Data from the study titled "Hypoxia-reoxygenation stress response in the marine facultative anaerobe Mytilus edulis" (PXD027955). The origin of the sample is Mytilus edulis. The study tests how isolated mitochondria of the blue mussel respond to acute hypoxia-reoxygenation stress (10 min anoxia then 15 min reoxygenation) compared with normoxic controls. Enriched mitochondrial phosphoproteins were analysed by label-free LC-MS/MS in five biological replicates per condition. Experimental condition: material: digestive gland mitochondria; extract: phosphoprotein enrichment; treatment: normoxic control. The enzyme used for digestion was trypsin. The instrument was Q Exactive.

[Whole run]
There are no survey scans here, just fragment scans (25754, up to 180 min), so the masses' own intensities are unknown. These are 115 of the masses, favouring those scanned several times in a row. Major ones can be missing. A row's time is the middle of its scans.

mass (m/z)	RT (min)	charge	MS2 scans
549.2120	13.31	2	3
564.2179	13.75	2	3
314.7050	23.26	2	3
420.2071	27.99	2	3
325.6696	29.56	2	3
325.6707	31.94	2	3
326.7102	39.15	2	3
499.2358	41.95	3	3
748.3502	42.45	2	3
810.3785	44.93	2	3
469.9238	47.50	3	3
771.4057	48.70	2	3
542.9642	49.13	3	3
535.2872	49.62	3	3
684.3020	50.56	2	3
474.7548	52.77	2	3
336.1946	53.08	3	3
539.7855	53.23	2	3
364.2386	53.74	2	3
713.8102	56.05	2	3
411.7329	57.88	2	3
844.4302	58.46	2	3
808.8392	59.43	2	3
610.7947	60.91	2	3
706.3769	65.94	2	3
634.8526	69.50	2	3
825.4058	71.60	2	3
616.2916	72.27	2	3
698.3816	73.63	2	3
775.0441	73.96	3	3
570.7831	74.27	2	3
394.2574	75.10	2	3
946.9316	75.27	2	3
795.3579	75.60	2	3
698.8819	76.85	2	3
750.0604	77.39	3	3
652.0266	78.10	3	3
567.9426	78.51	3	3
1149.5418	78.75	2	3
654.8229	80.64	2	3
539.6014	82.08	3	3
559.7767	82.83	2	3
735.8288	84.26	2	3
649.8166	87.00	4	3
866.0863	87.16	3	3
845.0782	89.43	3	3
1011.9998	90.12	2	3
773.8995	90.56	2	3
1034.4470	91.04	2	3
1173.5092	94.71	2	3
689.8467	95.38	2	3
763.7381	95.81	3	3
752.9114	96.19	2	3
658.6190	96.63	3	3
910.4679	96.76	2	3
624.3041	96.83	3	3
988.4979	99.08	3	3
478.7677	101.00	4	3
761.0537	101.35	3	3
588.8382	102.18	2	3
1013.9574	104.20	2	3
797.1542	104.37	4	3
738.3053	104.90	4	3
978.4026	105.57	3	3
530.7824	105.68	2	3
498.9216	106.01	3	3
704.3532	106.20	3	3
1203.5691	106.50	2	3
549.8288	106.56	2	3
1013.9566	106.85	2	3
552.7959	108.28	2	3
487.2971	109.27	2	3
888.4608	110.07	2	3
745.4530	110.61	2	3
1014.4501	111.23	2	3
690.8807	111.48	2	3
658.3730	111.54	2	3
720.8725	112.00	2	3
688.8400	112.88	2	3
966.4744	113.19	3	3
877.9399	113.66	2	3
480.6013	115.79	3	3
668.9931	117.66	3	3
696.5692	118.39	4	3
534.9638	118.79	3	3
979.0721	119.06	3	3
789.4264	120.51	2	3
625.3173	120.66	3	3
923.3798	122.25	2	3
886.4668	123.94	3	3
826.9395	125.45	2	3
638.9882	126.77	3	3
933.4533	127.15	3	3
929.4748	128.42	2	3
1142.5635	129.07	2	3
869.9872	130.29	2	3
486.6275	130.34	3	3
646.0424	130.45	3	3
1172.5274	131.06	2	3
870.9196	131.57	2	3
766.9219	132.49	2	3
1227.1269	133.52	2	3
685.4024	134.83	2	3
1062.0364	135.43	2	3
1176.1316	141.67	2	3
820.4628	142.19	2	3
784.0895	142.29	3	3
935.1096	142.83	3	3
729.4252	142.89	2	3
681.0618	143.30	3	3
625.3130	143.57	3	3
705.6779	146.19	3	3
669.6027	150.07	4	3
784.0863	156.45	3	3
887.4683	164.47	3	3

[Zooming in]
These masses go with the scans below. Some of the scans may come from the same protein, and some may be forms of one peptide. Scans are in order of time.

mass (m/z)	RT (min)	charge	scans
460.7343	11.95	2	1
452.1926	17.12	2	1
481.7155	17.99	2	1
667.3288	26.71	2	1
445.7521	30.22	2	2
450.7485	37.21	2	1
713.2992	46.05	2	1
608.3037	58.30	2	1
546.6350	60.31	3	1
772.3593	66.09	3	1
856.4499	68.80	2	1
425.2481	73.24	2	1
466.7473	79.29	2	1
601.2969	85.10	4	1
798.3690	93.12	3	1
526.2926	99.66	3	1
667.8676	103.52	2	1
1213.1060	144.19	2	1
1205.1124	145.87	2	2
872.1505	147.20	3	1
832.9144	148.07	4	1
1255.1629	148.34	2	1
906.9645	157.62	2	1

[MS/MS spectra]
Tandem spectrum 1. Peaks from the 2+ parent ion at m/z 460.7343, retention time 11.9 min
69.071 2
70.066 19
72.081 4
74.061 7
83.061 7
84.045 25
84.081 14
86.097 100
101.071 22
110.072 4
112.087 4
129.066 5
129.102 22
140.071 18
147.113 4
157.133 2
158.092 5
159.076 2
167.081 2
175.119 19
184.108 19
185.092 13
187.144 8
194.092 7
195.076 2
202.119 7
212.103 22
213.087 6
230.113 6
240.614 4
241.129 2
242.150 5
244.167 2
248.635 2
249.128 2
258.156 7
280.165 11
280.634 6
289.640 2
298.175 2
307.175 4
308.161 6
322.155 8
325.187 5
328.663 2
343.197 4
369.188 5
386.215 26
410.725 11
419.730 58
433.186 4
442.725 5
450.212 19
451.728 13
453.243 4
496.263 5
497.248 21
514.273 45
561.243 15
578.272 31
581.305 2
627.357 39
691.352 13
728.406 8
Matched peaks:
  175.119 y(1) +R
  322.155 y(2) +M(+15.99)
  450.212 y(3) +Q
  578.272 y(4) +Q
  289.640 y(4)(2+)
  691.352 y(5) +I
  230.113 b(2) +QT
  343.197 b(3) +I
  158.092 y(1)-NH3
  258.156 y(2)-CH4SO
  386.215 y(3)-CH4SO
  433.186 y(3)-NH3
  514.273 y(4)-CH4SO
  561.243 y(4)-NH3
  627.357 y(5)-CH4SO
  728.406 y(6)-CH4SO
  212.103 b(2)-H2O
  213.087 b(2)-NH3
  325.187 b(3)-H2O
  453.243 b(4)-H2O
  581.305 b(5)-H2O
  101.071 a(1)
  202.119 a(2)
  451.728 precursor-H2O(2+)
  74.061 immonium T
  84.045 immonium Q-NH3
  86.097 immonium L/I
  112.087 immonium R-NH3
Shortlist:
  QTIQQM(+15.99)R, 99%

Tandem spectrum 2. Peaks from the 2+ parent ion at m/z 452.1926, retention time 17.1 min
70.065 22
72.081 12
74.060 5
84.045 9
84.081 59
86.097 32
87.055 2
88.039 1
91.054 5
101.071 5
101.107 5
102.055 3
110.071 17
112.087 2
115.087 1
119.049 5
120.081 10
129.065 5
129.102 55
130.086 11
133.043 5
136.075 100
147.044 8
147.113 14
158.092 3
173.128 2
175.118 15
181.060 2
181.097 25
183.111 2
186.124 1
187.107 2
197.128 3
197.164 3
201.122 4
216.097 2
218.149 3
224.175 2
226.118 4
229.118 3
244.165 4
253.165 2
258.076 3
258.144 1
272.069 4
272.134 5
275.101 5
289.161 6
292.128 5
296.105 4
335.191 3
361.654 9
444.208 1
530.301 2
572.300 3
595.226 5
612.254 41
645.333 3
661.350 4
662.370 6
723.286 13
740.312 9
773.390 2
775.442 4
Matched peaks: no ion series assigned
Shortlist: no confident match

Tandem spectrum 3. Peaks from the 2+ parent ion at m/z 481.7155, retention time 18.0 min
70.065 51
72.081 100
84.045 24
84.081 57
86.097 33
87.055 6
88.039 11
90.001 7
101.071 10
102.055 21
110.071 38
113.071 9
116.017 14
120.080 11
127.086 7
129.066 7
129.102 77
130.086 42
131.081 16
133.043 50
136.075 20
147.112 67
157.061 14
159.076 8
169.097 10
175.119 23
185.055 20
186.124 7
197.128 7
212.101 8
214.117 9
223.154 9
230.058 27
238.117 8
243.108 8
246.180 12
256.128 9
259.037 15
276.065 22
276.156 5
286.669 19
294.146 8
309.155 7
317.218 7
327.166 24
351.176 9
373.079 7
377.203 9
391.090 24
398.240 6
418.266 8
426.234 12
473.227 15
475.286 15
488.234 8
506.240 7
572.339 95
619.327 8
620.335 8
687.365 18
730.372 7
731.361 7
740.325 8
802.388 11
Matched peaks:
  147.112 y(1) +K
  246.180 y(2) +V
  317.218 y(3) +A
  418.266 y(4) +T
  475.286 y(5) +G
  572.339 y(6) +P
  286.669 y(6)(2+)
  687.365 y(7) +D
  802.388 y(8) +D
  276.065 b(2) +C(+57.02)D
  391.090 b(3) +D
  129.102 y(1)-H2O
  130.086 y(1)-NH3
  373.079 b(3)-H2O
  133.043 a(1)
  131.081 int GT-CO
  159.076 int GT
  238.117 int PGT-H2O
  256.128 int PGT
  327.166 int PGTA
  426.234 int PGTAV
  70.065 immonium P
  72.081 immonium V
  84.081 immonium K-NH3
  88.039 immonium D
Shortlist:
  C(+57.02)DDPGTAVK, 99%

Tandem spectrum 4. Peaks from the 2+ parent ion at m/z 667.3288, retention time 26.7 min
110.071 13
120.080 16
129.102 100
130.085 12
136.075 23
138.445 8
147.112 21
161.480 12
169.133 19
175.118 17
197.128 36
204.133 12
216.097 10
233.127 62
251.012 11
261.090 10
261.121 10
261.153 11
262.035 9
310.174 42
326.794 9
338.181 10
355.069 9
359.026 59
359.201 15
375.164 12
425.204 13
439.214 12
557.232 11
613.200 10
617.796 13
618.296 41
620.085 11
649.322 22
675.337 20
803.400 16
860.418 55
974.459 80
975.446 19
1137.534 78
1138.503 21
Matched peaks:
  175.118 y(1) +R
  359.201 y(3) +PS
  675.337 y(6) +TNT
  803.400 y(7) +Q
  860.418 y(8) +G
  974.459 y(9) +N
  1137.534 y(10) +Y
  617.796 y(11)(2+) +P
  197.128 b(2) +VP
  975.446 b(9)
  169.133 a(2)
  216.097 int TN
  233.127 int PY-CO
  261.121 int PY
  375.164 int PYN
  136.075 immonium Y
Shortlist:
  VPYNGQTNTPSR, 99%

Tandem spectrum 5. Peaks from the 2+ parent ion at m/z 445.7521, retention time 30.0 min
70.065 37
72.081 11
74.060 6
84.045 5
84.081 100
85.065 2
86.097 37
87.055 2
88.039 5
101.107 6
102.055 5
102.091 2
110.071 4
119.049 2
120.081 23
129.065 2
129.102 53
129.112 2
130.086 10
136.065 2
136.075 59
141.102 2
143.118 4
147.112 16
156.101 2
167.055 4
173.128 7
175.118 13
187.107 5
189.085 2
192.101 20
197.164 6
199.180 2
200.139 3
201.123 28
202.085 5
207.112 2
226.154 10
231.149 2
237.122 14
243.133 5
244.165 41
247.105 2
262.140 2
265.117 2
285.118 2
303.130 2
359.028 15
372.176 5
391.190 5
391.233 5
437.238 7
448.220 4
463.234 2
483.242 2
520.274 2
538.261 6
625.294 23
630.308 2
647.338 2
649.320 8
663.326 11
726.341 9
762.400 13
Matched peaks:
  147.112 y(1) +K
  244.165 y(2) +P
  391.233 y(3) +F
  520.274 y(4) +E
  649.320 y(5) +E
  762.400 y(6) +L
  647.338 b(5)
  129.102 y(1)-H2O
  130.086 y(1)-NH3
  226.154 y(2)-H2O
  483.242 b(4)-NH3
  630.308 b(5)-NH3
  101.107 a(1)
  437.238 precursor-NH3(2+)
  372.176 int LEE
  70.065 immonium P
  84.045 immonium E-H2O
  84.081 immonium K-NH3
  86.097 immonium L/I
  102.055 immonium E
  120.081 immonium F
Shortlist:
  KLEEFPK, 99%

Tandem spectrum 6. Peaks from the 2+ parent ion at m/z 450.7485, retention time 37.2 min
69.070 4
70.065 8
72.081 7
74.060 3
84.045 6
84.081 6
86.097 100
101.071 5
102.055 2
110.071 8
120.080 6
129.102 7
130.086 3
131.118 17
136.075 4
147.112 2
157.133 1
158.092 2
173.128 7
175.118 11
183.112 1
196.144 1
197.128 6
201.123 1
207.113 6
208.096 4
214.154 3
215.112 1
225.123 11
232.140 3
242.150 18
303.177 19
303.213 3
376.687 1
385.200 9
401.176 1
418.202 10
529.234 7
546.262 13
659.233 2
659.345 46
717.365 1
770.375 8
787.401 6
Matched peaks:
  175.118 y(1) +R
  303.177 y(2) +Q
  546.262 y(4) +DQ
  659.345 y(5) +I
  242.150 b(2) +QI
  158.092 y(1)-NH3
  529.234 y(4)-NH3
  225.123 b(2)-NH3
  101.071 a(1)
  214.154 a(2)
  84.045 immonium Q-NH3
  86.097 immonium L/I
Shortlist:
  QIIDQQR, 30%
  QIIQDQR, 10%
  IQIDQQR, 5%

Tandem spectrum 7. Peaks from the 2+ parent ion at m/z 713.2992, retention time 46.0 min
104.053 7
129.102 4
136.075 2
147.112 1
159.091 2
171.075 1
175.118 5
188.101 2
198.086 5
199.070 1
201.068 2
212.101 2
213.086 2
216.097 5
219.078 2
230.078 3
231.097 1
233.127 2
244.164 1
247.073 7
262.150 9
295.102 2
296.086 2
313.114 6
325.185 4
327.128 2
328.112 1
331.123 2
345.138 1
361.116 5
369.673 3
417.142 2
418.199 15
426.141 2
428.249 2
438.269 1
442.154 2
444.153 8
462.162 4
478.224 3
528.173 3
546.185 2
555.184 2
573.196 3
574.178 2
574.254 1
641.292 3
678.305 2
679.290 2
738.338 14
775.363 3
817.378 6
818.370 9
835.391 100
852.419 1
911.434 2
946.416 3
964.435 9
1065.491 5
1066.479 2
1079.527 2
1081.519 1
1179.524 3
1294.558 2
Matched peaks:
  175.118 y(1) +R
  262.150 y(2) +S
  478.224 y(4) +SE
  641.292 y(5) +Y
  738.338 y(6) +P
  369.673 y(6)(2+)
  835.391 y(7) +P
  418.199 y(7)(2+)
  964.435 y(8) +E
  1065.491 y(9) +T
  1179.524 y(10) +N
  1294.558 y(11) +D
  247.073 b(2) +MD
  361.116 b(3) +N
  462.162 b(4) +T
  817.378 y(7)-H2O
  818.370 y(7)-NH3
  946.416 y(8)-H2O
  444.153 b(4)-H2O
  573.196 b(5)-H2O
  574.178 b(5)-NH3
  219.078 a(2)
  188.101 int NT-CO
  198.086 int NT-H2O
  213.086 int TE-H2O
  216.097 int NT
  230.078 int DN
  231.097 int TE
  313.114 int DNT-H2O
  327.128 int NTE-H2O
  331.123 int DNT
  345.138 int NTE
  104.053 immonium M
  136.075 immonium Y
Shortlist:
  MDNTEPPYSESR, 99%

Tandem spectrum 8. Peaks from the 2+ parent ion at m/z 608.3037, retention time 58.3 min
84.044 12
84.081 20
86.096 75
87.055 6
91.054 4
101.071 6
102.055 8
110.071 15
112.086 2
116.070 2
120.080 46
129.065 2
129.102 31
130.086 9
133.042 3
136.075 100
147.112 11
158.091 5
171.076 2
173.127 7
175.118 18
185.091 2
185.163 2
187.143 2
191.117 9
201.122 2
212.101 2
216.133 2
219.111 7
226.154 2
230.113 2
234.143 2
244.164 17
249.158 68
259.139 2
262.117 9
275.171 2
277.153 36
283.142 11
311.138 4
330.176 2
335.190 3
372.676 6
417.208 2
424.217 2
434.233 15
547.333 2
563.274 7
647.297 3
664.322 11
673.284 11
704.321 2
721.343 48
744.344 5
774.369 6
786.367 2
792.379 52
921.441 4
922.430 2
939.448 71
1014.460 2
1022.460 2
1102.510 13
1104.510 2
Matched peaks:
  175.118 y(1) +R
  434.233 y(4) +SAT
  563.274 y(5) +E
  664.322 y(6) +T
  721.343 y(7) +G
  792.379 y(8) +A
  939.448 y(9) +F
  1102.510 y(10) +Y
  277.153 b(2) +IY
  424.217 b(3) +F
  158.091 y(1)-NH3
  259.139 y(2)-NH3
  330.176 y(3)-NH3
  417.208 y(4)-NH3
  647.297 y(6)-NH3
  704.321 y(7)-NH3
  774.369 y(8)-H2O
  921.441 y(9)-H2O
  922.430 b(9)-H2O
  249.158 a(2)
  101.071 int AG-CO
  129.065 int AG
  191.117 int FA-CO
  212.101 int AGT-H2O
  219.111 int FA
  230.113 int AGT
  283.142 int YF-CO
  311.138 int YF
  84.044 immonium E-H2O
  86.096 immonium L/I
  102.055 immonium E
  112.086 immonium R-NH3
  120.080 immonium F
  136.075 immonium Y
Shortlist:
  IYFAGTESATR, 99%

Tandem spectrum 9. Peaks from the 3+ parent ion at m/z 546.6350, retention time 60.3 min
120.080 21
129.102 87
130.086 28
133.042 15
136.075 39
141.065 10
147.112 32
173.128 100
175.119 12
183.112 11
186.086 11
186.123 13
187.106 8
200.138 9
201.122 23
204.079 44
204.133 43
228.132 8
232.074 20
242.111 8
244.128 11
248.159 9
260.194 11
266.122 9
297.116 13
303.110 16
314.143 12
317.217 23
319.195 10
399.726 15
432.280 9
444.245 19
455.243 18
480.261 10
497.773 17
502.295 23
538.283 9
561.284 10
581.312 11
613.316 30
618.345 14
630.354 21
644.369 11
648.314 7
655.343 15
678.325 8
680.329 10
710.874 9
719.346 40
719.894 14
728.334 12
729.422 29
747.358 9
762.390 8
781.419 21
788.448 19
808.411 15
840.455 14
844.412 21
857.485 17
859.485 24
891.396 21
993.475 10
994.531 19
Matched peaks:
  147.112 y(1) +K
  204.133 y(2) +G
  317.217 y(3) +I
  502.295 y(5) +GQ
  630.354 y(6) +Q
  729.422 y(7) +V
  857.485 y(8) +Q
  994.531 y(9) +H
  497.773 y(9)(2+)
  655.343 y(12)(2+) +DTV
  201.122 b(2) +SL
  444.245 b(4) +KD
  781.419 b(7) +TVH
  455.243 b(8)(2+) +Q
  129.102 y(1)-H2O
  130.086 y(1)-NH3
  186.123 y(2)-H2O
  187.106 y(2)-NH3
  840.455 y(8)-NH3
  710.874 y(13)-NH3(2+)
  183.112 b(2)-H2O
  173.128 a(2)
  186.086 int QG
  200.138 int QV-CO
  228.132 int QV
  244.128 int KD
  266.122 int HQ
  314.143 int QGQ
Shortlist:
  SLKDTVHQVQGQIGK, 99%

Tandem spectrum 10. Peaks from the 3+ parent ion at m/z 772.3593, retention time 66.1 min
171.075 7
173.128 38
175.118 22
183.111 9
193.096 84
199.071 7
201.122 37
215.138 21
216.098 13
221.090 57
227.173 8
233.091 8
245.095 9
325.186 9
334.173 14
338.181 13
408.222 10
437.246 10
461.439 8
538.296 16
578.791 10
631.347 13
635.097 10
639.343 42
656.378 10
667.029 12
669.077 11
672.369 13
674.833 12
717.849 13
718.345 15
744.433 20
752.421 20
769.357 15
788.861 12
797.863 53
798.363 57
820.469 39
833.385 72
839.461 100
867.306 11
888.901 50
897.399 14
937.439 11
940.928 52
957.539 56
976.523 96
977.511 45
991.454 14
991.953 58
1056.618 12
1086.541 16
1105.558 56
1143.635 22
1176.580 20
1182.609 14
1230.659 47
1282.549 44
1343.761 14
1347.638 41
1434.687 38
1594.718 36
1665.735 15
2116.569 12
Matched peaks:
  175.118 y(1) +R
  338.181 y(2) +Y
  437.246 y(3) +V
  538.296 y(4) +T
  639.343 y(5) +T
  752.421 y(6) +L
  839.461 y(7) +S
  976.523 y(8) +H
  1105.558 y(9) +E
  1176.580 y(10) +A
  1347.638 y(12) +GN
  1434.687 y(13) +S
  717.849 y(13)(2+)
  1594.718 y(14) +C(+57.02)
  797.863 y(14)(2+)
  1665.735 y(15) +A
  833.385 y(15)(2+)
  897.399 y(16)(2+) +Q
  940.928 y(17)(2+) +S
  991.454 y(18)(2+) +T
  221.090 b(2) +GY
  334.173 b(3) +I
  788.861 y(14)-H2O(2+)
  888.901 y(16)-NH3(2+)
  193.096 a(2)
  173.128 int SL-CO
  183.111 int SL-H2O
  201.122 int SL
  215.138 int IT
  216.098 int SQ
  718.345 y(13)(2+) M+1
  798.363 y(14)(2+) M+1
Shortlist:
  GYITSQAC(+57.02)SGNAEHSLTTVYR, 99%

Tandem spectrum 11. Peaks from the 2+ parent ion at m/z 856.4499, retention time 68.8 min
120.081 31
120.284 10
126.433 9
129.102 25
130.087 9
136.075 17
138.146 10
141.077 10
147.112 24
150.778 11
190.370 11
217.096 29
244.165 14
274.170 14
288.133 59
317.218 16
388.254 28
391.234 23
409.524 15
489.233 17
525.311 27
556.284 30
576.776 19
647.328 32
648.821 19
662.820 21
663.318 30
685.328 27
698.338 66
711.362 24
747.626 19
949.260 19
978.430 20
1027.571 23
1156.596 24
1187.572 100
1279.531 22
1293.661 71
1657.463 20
Matched peaks:
  147.112 y(1) +K
  317.218 y(3) +VA
  388.254 y(4) +A
  525.311 y(5) +H
  1027.571 y(9)
  1156.596 y(10) +E
  1293.661 y(11) +H
  647.328 y(11)(2+)
  556.284 b(5)
  685.328 b(6) +E
  1187.572 b(10)
  662.820 b(11)(2+) +H
  698.338 b(12)(2+) +A
  129.102 y(1)-H2O
  130.087 y(1)-NH3
  217.096 b(2)-H2O
  288.133 b(3)-H2O
  120.081 immonium F
  663.318 b(11)(2+) M+1
Shortlist:
  FSAIHEFQNLHAVAK, 99%

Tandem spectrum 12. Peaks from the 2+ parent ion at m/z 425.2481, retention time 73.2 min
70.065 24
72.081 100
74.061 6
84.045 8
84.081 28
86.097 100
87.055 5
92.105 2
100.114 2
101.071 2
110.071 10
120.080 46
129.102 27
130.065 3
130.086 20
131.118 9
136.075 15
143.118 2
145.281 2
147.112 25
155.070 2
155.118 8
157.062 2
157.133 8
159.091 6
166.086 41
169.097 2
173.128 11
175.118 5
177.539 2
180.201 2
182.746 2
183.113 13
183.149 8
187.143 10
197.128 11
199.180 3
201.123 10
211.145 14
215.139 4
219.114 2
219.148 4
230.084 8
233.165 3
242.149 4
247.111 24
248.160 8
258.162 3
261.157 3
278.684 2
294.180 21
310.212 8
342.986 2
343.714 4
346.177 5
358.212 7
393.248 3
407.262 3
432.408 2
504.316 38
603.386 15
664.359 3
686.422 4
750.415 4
Matched peaks:
  147.112 y(1) +K
  294.180 y(2) +F
  407.262 y(3) +L
  504.316 y(4) +P
  603.386 y(5) +V
  750.415 y(6) +M(+15.99)
  247.111 b(2) +VM(+15.99)
  346.177 b(3) +V
  129.102 y(1)-H2O
  130.086 y(1)-NH3
  686.422 y(6)-CH4SO
  183.113 b(2)-CH4SO
  219.114 a(2)
  393.248 precursor-CH4SO(2+)
  183.149 int PL-CO
  197.128 int VP
  211.145 int PL
  233.165 int LF-CO
  261.157 int LF
  310.212 int VPL
  358.212 int PLF
  70.065 immonium P
  72.081 immonium V
  84.081 immonium K-NH3
  86.097 immonium L/I
  120.080 immonium F
Shortlist:
  VM(+15.99)VPLFK, 99%

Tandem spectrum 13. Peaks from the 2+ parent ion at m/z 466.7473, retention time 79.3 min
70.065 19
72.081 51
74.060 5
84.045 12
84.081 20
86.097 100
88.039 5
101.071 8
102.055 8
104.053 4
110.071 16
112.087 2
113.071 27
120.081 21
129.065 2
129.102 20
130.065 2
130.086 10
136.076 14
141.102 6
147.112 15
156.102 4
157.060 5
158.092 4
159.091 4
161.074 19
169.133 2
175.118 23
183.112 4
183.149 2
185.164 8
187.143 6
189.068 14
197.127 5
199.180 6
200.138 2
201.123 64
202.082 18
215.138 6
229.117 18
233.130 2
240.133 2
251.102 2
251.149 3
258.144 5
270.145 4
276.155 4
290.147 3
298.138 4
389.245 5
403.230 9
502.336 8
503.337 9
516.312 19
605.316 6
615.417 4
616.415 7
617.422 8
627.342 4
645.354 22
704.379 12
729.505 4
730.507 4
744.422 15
Matched peaks:
  175.118 y(1) +R
  290.147 y(2) +D
  403.230 y(3) +L
  516.312 y(4) +I
  645.354 y(5) +E
  744.422 y(6) +V
  189.068 b(2) +GM
  158.092 y(1)-NH3
  627.342 y(5)-H2O
  161.074 a(2)
  72.081 immonium V
  84.045 immonium E-H2O
  86.097 immonium L/I
  88.039 immonium D
  102.055 immonium E
  104.053 immonium M
  112.087 immonium R-NH3
Shortlist:
  GMVEILDR, 99%

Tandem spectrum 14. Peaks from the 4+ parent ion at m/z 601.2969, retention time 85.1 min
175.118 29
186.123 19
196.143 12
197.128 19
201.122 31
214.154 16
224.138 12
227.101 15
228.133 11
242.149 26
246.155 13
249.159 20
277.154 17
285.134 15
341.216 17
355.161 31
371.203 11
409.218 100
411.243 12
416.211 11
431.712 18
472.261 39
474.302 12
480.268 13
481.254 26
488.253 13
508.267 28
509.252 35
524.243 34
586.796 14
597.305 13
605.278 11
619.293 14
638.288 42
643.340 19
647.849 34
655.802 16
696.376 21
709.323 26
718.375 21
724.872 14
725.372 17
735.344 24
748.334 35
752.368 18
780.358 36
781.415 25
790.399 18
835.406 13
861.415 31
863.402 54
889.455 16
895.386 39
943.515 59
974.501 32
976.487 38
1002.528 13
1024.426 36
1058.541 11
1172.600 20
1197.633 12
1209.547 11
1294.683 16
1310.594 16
Matched peaks:
  175.118 y(1) +R
  246.155 y(2) +A
  409.218 y(3) +Y
  524.243 y(4) +N(+0.98)
  638.288 y(5) +N
  709.323 y(6) +A
  355.161 y(6)(2+)
  780.358 y(7) +A
  895.386 y(8) +D
  1024.426 y(9) +E
  1209.547 y(11) +GK
  605.278 y(11)(2+)
  1310.594 y(12) +T
  655.802 y(12)(2+)
  242.149 b(2) +QL
  752.368 b(6)
  224.138 b(2)-H2O
  371.203 b(3)-H2O
  508.267 b(4)-H2O
  509.252 b(4)-NH3
  735.344 b(6)-NH3
  863.402 b(7)-NH3
  431.712 b(7)-H2O(2+)
  976.487 b(8)-NH3
  488.253 b(8)-H2O(2+)
  214.154 a(2)
  186.123 int GK
  201.122 int VT
  227.101 int PE
  285.134 int FH
  341.216 int QLV
  416.211 int TGKE
Shortlist:
  QLFHPEQLVTGKEDAANN(+0.98)YAR, 98%

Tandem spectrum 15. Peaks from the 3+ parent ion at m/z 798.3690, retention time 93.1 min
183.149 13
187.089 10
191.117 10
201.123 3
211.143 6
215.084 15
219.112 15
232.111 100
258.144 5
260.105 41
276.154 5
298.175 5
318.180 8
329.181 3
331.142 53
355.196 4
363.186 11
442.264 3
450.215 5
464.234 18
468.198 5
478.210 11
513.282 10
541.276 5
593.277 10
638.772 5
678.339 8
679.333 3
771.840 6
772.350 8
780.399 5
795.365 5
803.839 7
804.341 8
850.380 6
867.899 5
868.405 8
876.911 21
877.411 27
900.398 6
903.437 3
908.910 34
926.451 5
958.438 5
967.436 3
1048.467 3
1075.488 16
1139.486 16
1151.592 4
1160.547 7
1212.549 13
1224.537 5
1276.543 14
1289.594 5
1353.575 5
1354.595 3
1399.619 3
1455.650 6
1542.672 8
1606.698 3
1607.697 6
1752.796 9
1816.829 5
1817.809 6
Matched peaks:
  276.154 y(2) +EK
  363.186 y(3) +S
  464.234 y(4) +T
  593.277 y(5) +E
  967.436 y(8) +NM(+15.99)I
  1139.486 y(10) +GD
  1276.543 y(11) +H
  638.772 y(11)(2+)
  803.839 y(14)(2+) +SGW
  908.910 y(16)(2+) +PI
  958.438 y(17)(2+) +V
  260.105 b(2) +C(+57.02)V
  331.142 b(3) +A
  478.210 b(4) +F
  258.144 y(2)-H2O
  903.437 y(8)-CH4SO
  1075.488 y(10)-CH4SO
  1212.549 y(11)-CH4SO
  1455.650 y(13)-CH4SO
  1542.672 y(14)-CH4SO
  771.840 y(14)-CH4SO(2+)
  876.911 y(16)-CH4SO(2+)
  900.398 y(16)-NH3(2+)
  232.111 a(2)
  450.215 a(4)
  183.149 int PI-CO
  191.117 int AF-CO
  201.123 int IS
  211.143 int PI
  219.112 int AF
  298.175 int PIS
  318.180 int VAF
  355.196 int PISG
  468.198 int SGWH
  541.276 int PISGW
  804.341 y(14)(2+) M+1
  877.411 y(16)-CH4SO(2+) M+1
Shortlist:
  C(+57.02)VAFVPISGWHGDNM(+15.99)IETSEK, 99%

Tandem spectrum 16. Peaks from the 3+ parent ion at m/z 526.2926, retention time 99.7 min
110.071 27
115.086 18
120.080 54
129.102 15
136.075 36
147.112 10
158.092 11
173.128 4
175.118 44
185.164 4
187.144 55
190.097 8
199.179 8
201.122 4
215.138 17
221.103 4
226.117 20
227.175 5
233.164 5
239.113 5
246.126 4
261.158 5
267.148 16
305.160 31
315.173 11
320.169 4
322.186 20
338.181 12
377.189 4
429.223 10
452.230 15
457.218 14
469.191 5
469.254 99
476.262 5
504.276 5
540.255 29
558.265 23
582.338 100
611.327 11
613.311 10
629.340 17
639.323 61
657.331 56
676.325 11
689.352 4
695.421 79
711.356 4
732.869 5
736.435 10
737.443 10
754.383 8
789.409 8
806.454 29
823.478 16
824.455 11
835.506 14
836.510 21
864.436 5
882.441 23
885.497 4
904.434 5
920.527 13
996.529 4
Matched peaks:
  175.118 y(1) +R
  322.186 y(2) +F
  469.254 y(3) +F
  582.338 y(4) +I
  695.421 y(5) +L
  823.478 y(6) +Q
  920.527 y(7) +P
  457.218 b(4)
  558.265 b(5) +T
  657.331 b(6) +V
  754.383 b(7) +P
  882.441 b(8) +Q
  158.092 y(1)-NH3
  305.160 y(2)-NH3
  452.230 y(3)-NH3
  806.454 y(6)-NH3
  540.255 b(5)-H2O
  639.323 b(6)-H2O
  864.436 b(8)-H2O
  429.223 a(4)
  629.340 a(6)
  173.128 int TV-CO
  199.179 int LI-CO
  201.122 int TV
  221.103 int HT-H2O
  226.117 int PQ
  227.175 int LI
  233.164 int IF-CO
  239.113 int HT
  261.158 int IF
  320.169 int VHT-H2O
  338.181 int VHT
  110.071 immonium H
  120.080 immonium F
  136.075 immonium Y
Shortlist:
  YGVHTVPQLIFFR, 99%

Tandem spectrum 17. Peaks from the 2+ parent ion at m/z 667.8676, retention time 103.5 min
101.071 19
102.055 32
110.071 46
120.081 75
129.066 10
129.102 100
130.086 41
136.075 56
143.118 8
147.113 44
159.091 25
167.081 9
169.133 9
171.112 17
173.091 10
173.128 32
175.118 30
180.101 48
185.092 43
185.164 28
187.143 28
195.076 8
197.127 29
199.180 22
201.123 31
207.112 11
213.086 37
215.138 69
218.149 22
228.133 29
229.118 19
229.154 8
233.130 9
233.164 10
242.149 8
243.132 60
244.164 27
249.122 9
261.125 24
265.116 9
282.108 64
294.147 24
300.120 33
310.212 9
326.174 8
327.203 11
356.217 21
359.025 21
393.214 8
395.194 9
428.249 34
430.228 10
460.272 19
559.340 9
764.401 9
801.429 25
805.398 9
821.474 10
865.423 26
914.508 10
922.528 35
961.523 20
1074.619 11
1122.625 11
Matched peaks:
  147.113 y(1) +K
  218.149 y(2) +A
  460.272 y(4) +LE
  559.340 y(5) +V
  821.474 y(7) +YV
  922.528 y(8) +T
  1122.625 y(10) +SL
  213.086 b(2) +DP
  300.120 b(3) +S
  129.102 y(1)-H2O
  130.086 y(1)-NH3
  201.123 y(2)-NH3
  195.076 b(2)-H2O
  282.108 b(3)-H2O
  395.194 b(4)-H2O
  185.092 a(2)
  102.055 immonium E
  136.075 immonium Y
Shortlist:
  DPSLTYVVLEAK, 90%

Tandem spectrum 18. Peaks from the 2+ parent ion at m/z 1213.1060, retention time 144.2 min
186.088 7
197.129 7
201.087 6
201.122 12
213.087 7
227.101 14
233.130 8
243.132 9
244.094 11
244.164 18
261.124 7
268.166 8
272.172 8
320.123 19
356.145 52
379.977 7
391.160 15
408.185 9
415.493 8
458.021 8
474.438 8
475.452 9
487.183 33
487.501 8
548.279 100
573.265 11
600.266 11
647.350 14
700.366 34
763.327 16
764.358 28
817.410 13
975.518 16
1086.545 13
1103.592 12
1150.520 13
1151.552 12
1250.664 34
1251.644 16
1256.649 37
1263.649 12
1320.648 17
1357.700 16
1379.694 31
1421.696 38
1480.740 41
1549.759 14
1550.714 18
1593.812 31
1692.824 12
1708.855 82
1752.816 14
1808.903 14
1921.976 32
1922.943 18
Matched peaks:
  272.172 y(2) +PR
  548.279 y(4) +P(+15.99)Y
  647.350 y(5) +V
  975.518 y(8) +TNL
  1103.592 y(9) +Q
  1250.664 y(10) +F
  1379.694 y(11) +E
  1480.740 y(12) +T
  1593.812 y(13) +L
  1708.855 y(14) +D
  1921.976 y(16) +NV
  320.123 b(3) +FDG
  391.160 b(4) +A
  1086.545 y(9)-NH3
  600.266 b(6)-H2O
  233.130 int YP-CO
  244.094 int DGA
  261.124 int YP
Shortlist:
  FDGALNVDLTEFQTNLVP(+15.99)YPR, 70%

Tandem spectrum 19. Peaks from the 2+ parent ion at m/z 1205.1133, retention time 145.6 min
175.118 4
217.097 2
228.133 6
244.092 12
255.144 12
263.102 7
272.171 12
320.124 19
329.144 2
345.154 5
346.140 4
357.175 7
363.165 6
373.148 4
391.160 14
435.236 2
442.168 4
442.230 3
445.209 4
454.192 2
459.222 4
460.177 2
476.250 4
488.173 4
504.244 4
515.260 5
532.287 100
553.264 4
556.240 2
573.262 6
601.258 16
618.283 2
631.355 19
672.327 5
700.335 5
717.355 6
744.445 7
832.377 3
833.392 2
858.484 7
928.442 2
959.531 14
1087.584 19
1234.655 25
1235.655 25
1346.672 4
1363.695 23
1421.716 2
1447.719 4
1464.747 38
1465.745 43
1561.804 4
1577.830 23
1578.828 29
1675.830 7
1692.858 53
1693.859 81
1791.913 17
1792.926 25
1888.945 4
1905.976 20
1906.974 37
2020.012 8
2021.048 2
Matched peaks:
  175.118 y(1) +R
  272.171 y(2) +P
  435.236 y(3) +Y
  532.287 y(4) +P
  631.355 y(5) +V
  744.445 y(6) +L
  858.484 y(7) +N
  959.531 y(8) +T
  1087.584 y(9) +Q
  1234.655 y(10) +F
  1363.695 y(11) +E
  1464.747 y(12) +T
  1577.830 y(13) +L
  1692.858 y(14) +D
  1791.913 y(15) +V
  1905.976 y(16) +N
  263.102 b(2) +FD
  320.124 b(3) +G
  391.160 b(4) +A
  504.244 b(5) +L
  618.283 b(6) +N
  717.355 b(7) +V
  832.377 b(8) +D
  255.144 y(2)-NH3
  515.260 y(4)-NH3
  1346.672 y(11)-NH3
  1447.719 y(12)-NH3
  1675.830 y(14)-NH3
  1888.945 y(16)-NH3
  373.148 b(4)-H2O
  601.258 b(6)-NH3
  700.335 b(7)-NH3
  928.442 b(9)-NH3
  363.165 a(4)
  476.250 a(5)
  228.133 int LN
  244.092 int DGA
  329.144 int NVD
  357.175 int DGAL
  442.230 int LNVD
  1235.655 y(10) M+1
  1465.745 y(12) M+1
  1578.828 y(13) M+1
  1693.859 y(14) M+1
  1792.926 y(15) M+1
  1906.974 y(16) M+1
Shortlist:
  FDGALNVDLTEFQTNLVPYPR, 99%

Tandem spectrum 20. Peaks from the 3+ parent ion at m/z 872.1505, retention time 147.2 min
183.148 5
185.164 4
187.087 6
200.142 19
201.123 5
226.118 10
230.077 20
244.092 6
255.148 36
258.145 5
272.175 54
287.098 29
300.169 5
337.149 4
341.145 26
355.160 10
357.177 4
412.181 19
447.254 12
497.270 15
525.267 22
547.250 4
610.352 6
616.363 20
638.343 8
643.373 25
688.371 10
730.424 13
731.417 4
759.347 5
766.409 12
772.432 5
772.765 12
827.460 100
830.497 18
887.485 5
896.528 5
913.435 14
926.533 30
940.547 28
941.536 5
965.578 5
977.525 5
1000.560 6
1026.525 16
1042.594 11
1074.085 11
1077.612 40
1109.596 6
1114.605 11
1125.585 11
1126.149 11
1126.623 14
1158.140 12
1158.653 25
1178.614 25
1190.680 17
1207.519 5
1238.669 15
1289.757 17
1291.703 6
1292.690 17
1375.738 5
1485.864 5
Matched peaks:
  447.254 y(4)
  643.373 y(6) +PV
  827.460 y(8) +PS
  940.547 y(9) +L
  1077.612 y(10) +H
  1190.680 y(11) +I
  1289.757 y(12) +V
  1074.085 y(20)(2+)
  1109.596 y(21)(2+) +A
  1158.140 y(22)(2+) +P
  772.432 y(22)(3+)
  300.169 b(2) +WL
  258.145 y(2)-NH3
  1485.864 y(14)-CH4SO
  887.485 y(16)-NH3(2+)
  977.525 b(18)-H2O(2+)
  1126.623 b(21)-NH3(2+)
  272.175 a(2)
  226.118 int PAG
  244.092 int AGD
  341.145 int PAGD
  357.177 int GDAL
  412.181 int PAGDA
  497.270 int PVTAQ
  525.267 int PAGDAL
  772.765 y(22)(3+) M+1
Shortlist:
  WLPAGDALLQM(+15.99)IVIHLPSPVTAQK, 90%

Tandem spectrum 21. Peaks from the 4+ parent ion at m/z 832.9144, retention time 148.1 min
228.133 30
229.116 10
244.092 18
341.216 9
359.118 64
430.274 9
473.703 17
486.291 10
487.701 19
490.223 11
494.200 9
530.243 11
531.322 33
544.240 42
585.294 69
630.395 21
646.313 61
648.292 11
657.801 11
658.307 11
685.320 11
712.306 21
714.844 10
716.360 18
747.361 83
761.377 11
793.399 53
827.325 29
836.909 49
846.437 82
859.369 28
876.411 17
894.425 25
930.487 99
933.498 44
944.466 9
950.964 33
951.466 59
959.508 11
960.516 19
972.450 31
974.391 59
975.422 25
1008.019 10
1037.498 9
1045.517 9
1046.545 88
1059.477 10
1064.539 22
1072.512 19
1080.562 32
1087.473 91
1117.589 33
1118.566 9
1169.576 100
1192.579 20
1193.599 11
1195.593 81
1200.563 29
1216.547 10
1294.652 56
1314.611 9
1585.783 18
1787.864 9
Matched peaks:
  430.274 y(4)
  531.322 y(5) +T
  630.395 y(6) +V
  933.498 y(9) +SSE
  1080.562 y(10) +F
  1195.593 y(11) +D
  1294.652 y(12) +V
  716.360 y(13)(2+) +H
  1585.783 y(15) +PG
  793.399 y(15)(2+)
  836.909 y(16)(2+) +S
  1787.864 y(17) +D
  894.425 y(17)(2+)
  950.964 y(18)(2+) +I
  1064.539 y(20)(2+) +NL
  712.306 b(6)
  827.325 b(7) +D
  974.391 b(8) +F
  487.701 b(8)(2+)
  1087.473 b(9) +L
  544.240 b(9)(2+)
  1200.563 b(10) +I
  1314.611 b(11) +N
  657.801 b(11)(2+)
  1059.477 a(9)
  228.133 int IN
  229.116 int ID
  341.216 int LIN
  490.223 int NDFL
  658.307 b(11)(2+) M+1
  951.466 y(18)(2+) M+1
Shortlist:
  DPDNRNDFLINLIDSPGHVDFSSEVTAALR with an M+1 precursor, 99%

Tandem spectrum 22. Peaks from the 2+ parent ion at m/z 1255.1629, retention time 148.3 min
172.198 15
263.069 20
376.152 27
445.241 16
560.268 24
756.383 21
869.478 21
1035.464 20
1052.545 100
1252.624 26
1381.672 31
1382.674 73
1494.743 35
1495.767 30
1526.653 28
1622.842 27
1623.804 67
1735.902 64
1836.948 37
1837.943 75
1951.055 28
Matched peaks:
  1052.545 y(8)
  1252.624 y(10) +AE
  1381.672 y(11) +E
  1494.743 y(12) +I
  1622.842 y(13) +Q
  1735.902 y(14) +L
  1836.948 y(15) +T
  263.069 b(2) +M(+15.99)D
  376.152 b(3) +L
  560.268 b(5) +AL
  756.383 b(7)-H2O
  869.478 b(8)-H2O
  1837.943 y(15) M+1
Shortlist:
  M(+15.99)DLALLTLQIEAEPLYQTFQR, 90%

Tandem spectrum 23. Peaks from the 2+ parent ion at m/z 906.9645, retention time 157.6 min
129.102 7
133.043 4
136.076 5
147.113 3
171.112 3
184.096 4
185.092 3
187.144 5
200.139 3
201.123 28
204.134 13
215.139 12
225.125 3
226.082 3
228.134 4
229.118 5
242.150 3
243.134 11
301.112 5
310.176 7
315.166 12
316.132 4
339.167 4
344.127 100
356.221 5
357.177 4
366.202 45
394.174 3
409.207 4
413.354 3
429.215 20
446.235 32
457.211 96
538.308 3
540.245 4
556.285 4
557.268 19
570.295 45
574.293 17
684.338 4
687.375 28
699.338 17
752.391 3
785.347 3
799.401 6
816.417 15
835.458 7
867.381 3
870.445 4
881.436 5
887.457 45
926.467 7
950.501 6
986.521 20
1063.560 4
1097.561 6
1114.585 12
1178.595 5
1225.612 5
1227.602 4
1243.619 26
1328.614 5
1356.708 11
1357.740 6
Matched peaks: no ion series assigned
Shortlist: unassigned

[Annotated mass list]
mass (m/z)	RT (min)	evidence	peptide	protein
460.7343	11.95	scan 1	QTIQQM(+15.99)R	Glycogen [starch] synthase (A0A8S3RBC4)
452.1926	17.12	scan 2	unlabelled	-
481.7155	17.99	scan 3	C(+57.02)DDPGTAVK	Thioredoxin domain-containing protein (A0A8S3SY22)
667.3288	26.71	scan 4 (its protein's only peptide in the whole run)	VPYNGQTNTPSR	Dystrophia myotonica WD repeat-containing protein,WD repeat-containing protein 20 (A0A8S3RNL4) (rests on one peptide)
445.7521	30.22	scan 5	KLEEFPK	Elongation factor 1-alpha (A0A8S3UWW0)
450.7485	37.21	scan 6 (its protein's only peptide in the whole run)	QIIDQQR (only a guess)	Uncharacterized protein (A0A8S3SEJ8), if the peptide is right (rests on one peptide)
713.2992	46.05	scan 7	MDNTEPPYSESR	Elongation factor 1-alpha (A0A8S3UWW0)
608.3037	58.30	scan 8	IYFAGTESATR	Amine oxidase (A0A8S3QEP6)
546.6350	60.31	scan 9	SLKDTVHQVQGQIGK	Glycogen [starch] synthase (A0A8S3RBC4)
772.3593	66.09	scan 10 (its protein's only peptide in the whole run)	GYITSQAC(+57.02)SGNAEHSLTTVYR	TLDc domain-containing protein (A0A8S3Q6T9) (rests on one peptide)
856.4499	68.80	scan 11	FSAIHEFQNLHAVAK	Glycogen [starch] synthase (A0A8S3RBC4)
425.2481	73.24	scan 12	VM(+15.99)VPLFK	Serine/threonine protein phosphatase 2A regulatory subunit (A0A8S3SCH9)
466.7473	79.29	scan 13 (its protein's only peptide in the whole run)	GMVEILDR	Ferrochelatase (A0A8S3SDX5) (rests on one peptide)
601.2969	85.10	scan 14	QLFHPEQLVTGKEDAANN(+0.98)YAR	Tubulin alpha chain (A0A8S3TAK1)
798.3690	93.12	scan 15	C(+57.02)VAFVPISGWHGDNM(+15.99)IETSEK	Elongation factor 1-alpha (A0A8S3UWW0)
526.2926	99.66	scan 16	YGVHTVPQLIFFR	Thioredoxin domain-containing protein (A0A8S3SY22)
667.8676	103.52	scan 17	DPSLTYVVLEAK	Amine oxidase (A0A8S3QEP6)
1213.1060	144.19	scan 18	FDGALNVDLTEFQTNLVP(+15.99)YPR (uncertain)	Tubulin alpha chain (A0A8S3TAK1), if the peptide is right
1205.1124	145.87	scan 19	FDGALNVDLTEFQTNLVPYPR	Tubulin alpha chain (A0A8S3TAK1)
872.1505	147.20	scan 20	WLPAGDALLQM(+15.99)IVIHLPSPVTAQK	EEF2 (A0A8S3SWV3)
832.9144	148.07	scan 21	DPDNRNDFLINLIDSPGHVDFSSEVTAALR with an M+1 precursor	EEF2 (A0A8S3SWV3)
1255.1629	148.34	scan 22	M(+15.99)DLALLTLQIEAEPLYQTFQR	EEF2 (A0A8S3SWV3)
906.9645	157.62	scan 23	unlabelled	-

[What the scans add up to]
- Scans 1, 9 and 11: 3 peptides of Glycogen [starch] synthase (MEDL_19582, A0A8S3RBC4). These scans cover residues 58-64, 258-272 and 359-373 of its 652 residues.
- Scans 3 and 16: 2 peptides of Thioredoxin domain-containing protein (MEDL_36441, A0A8S3SY22). These scans cover residues 84-105 of its 1689 residues.
- Scans 5, 7 and 15: 3 peptides of Elongation factor 1-alpha (MEDL_59082, A0A8S3UWW0). These scans cover residues 155-166, 187-207 and 386-392 of its 462 residues.
- Scans 8 and 17: 2 peptides of Amine oxidase (MEDL_8773, A0A8S3QEP6). These scans cover residues 27-38 and 427-437 of its 551 residues.
- Scans 14 and 19: 2 peptides of Tubulin alpha chain (MEDL_40652, A0A8S3TAK1). These scans cover residues 85-105 and 244-264 of its 451 residues. Scan 18 may belong here too.
- Scans 20, 21 and 22: 3 peptides of EEF2 (MEDL_35982, A0A8S3SWV3). These scans cover residues 72-101, 141-161 and 305-328 of its 533 residues.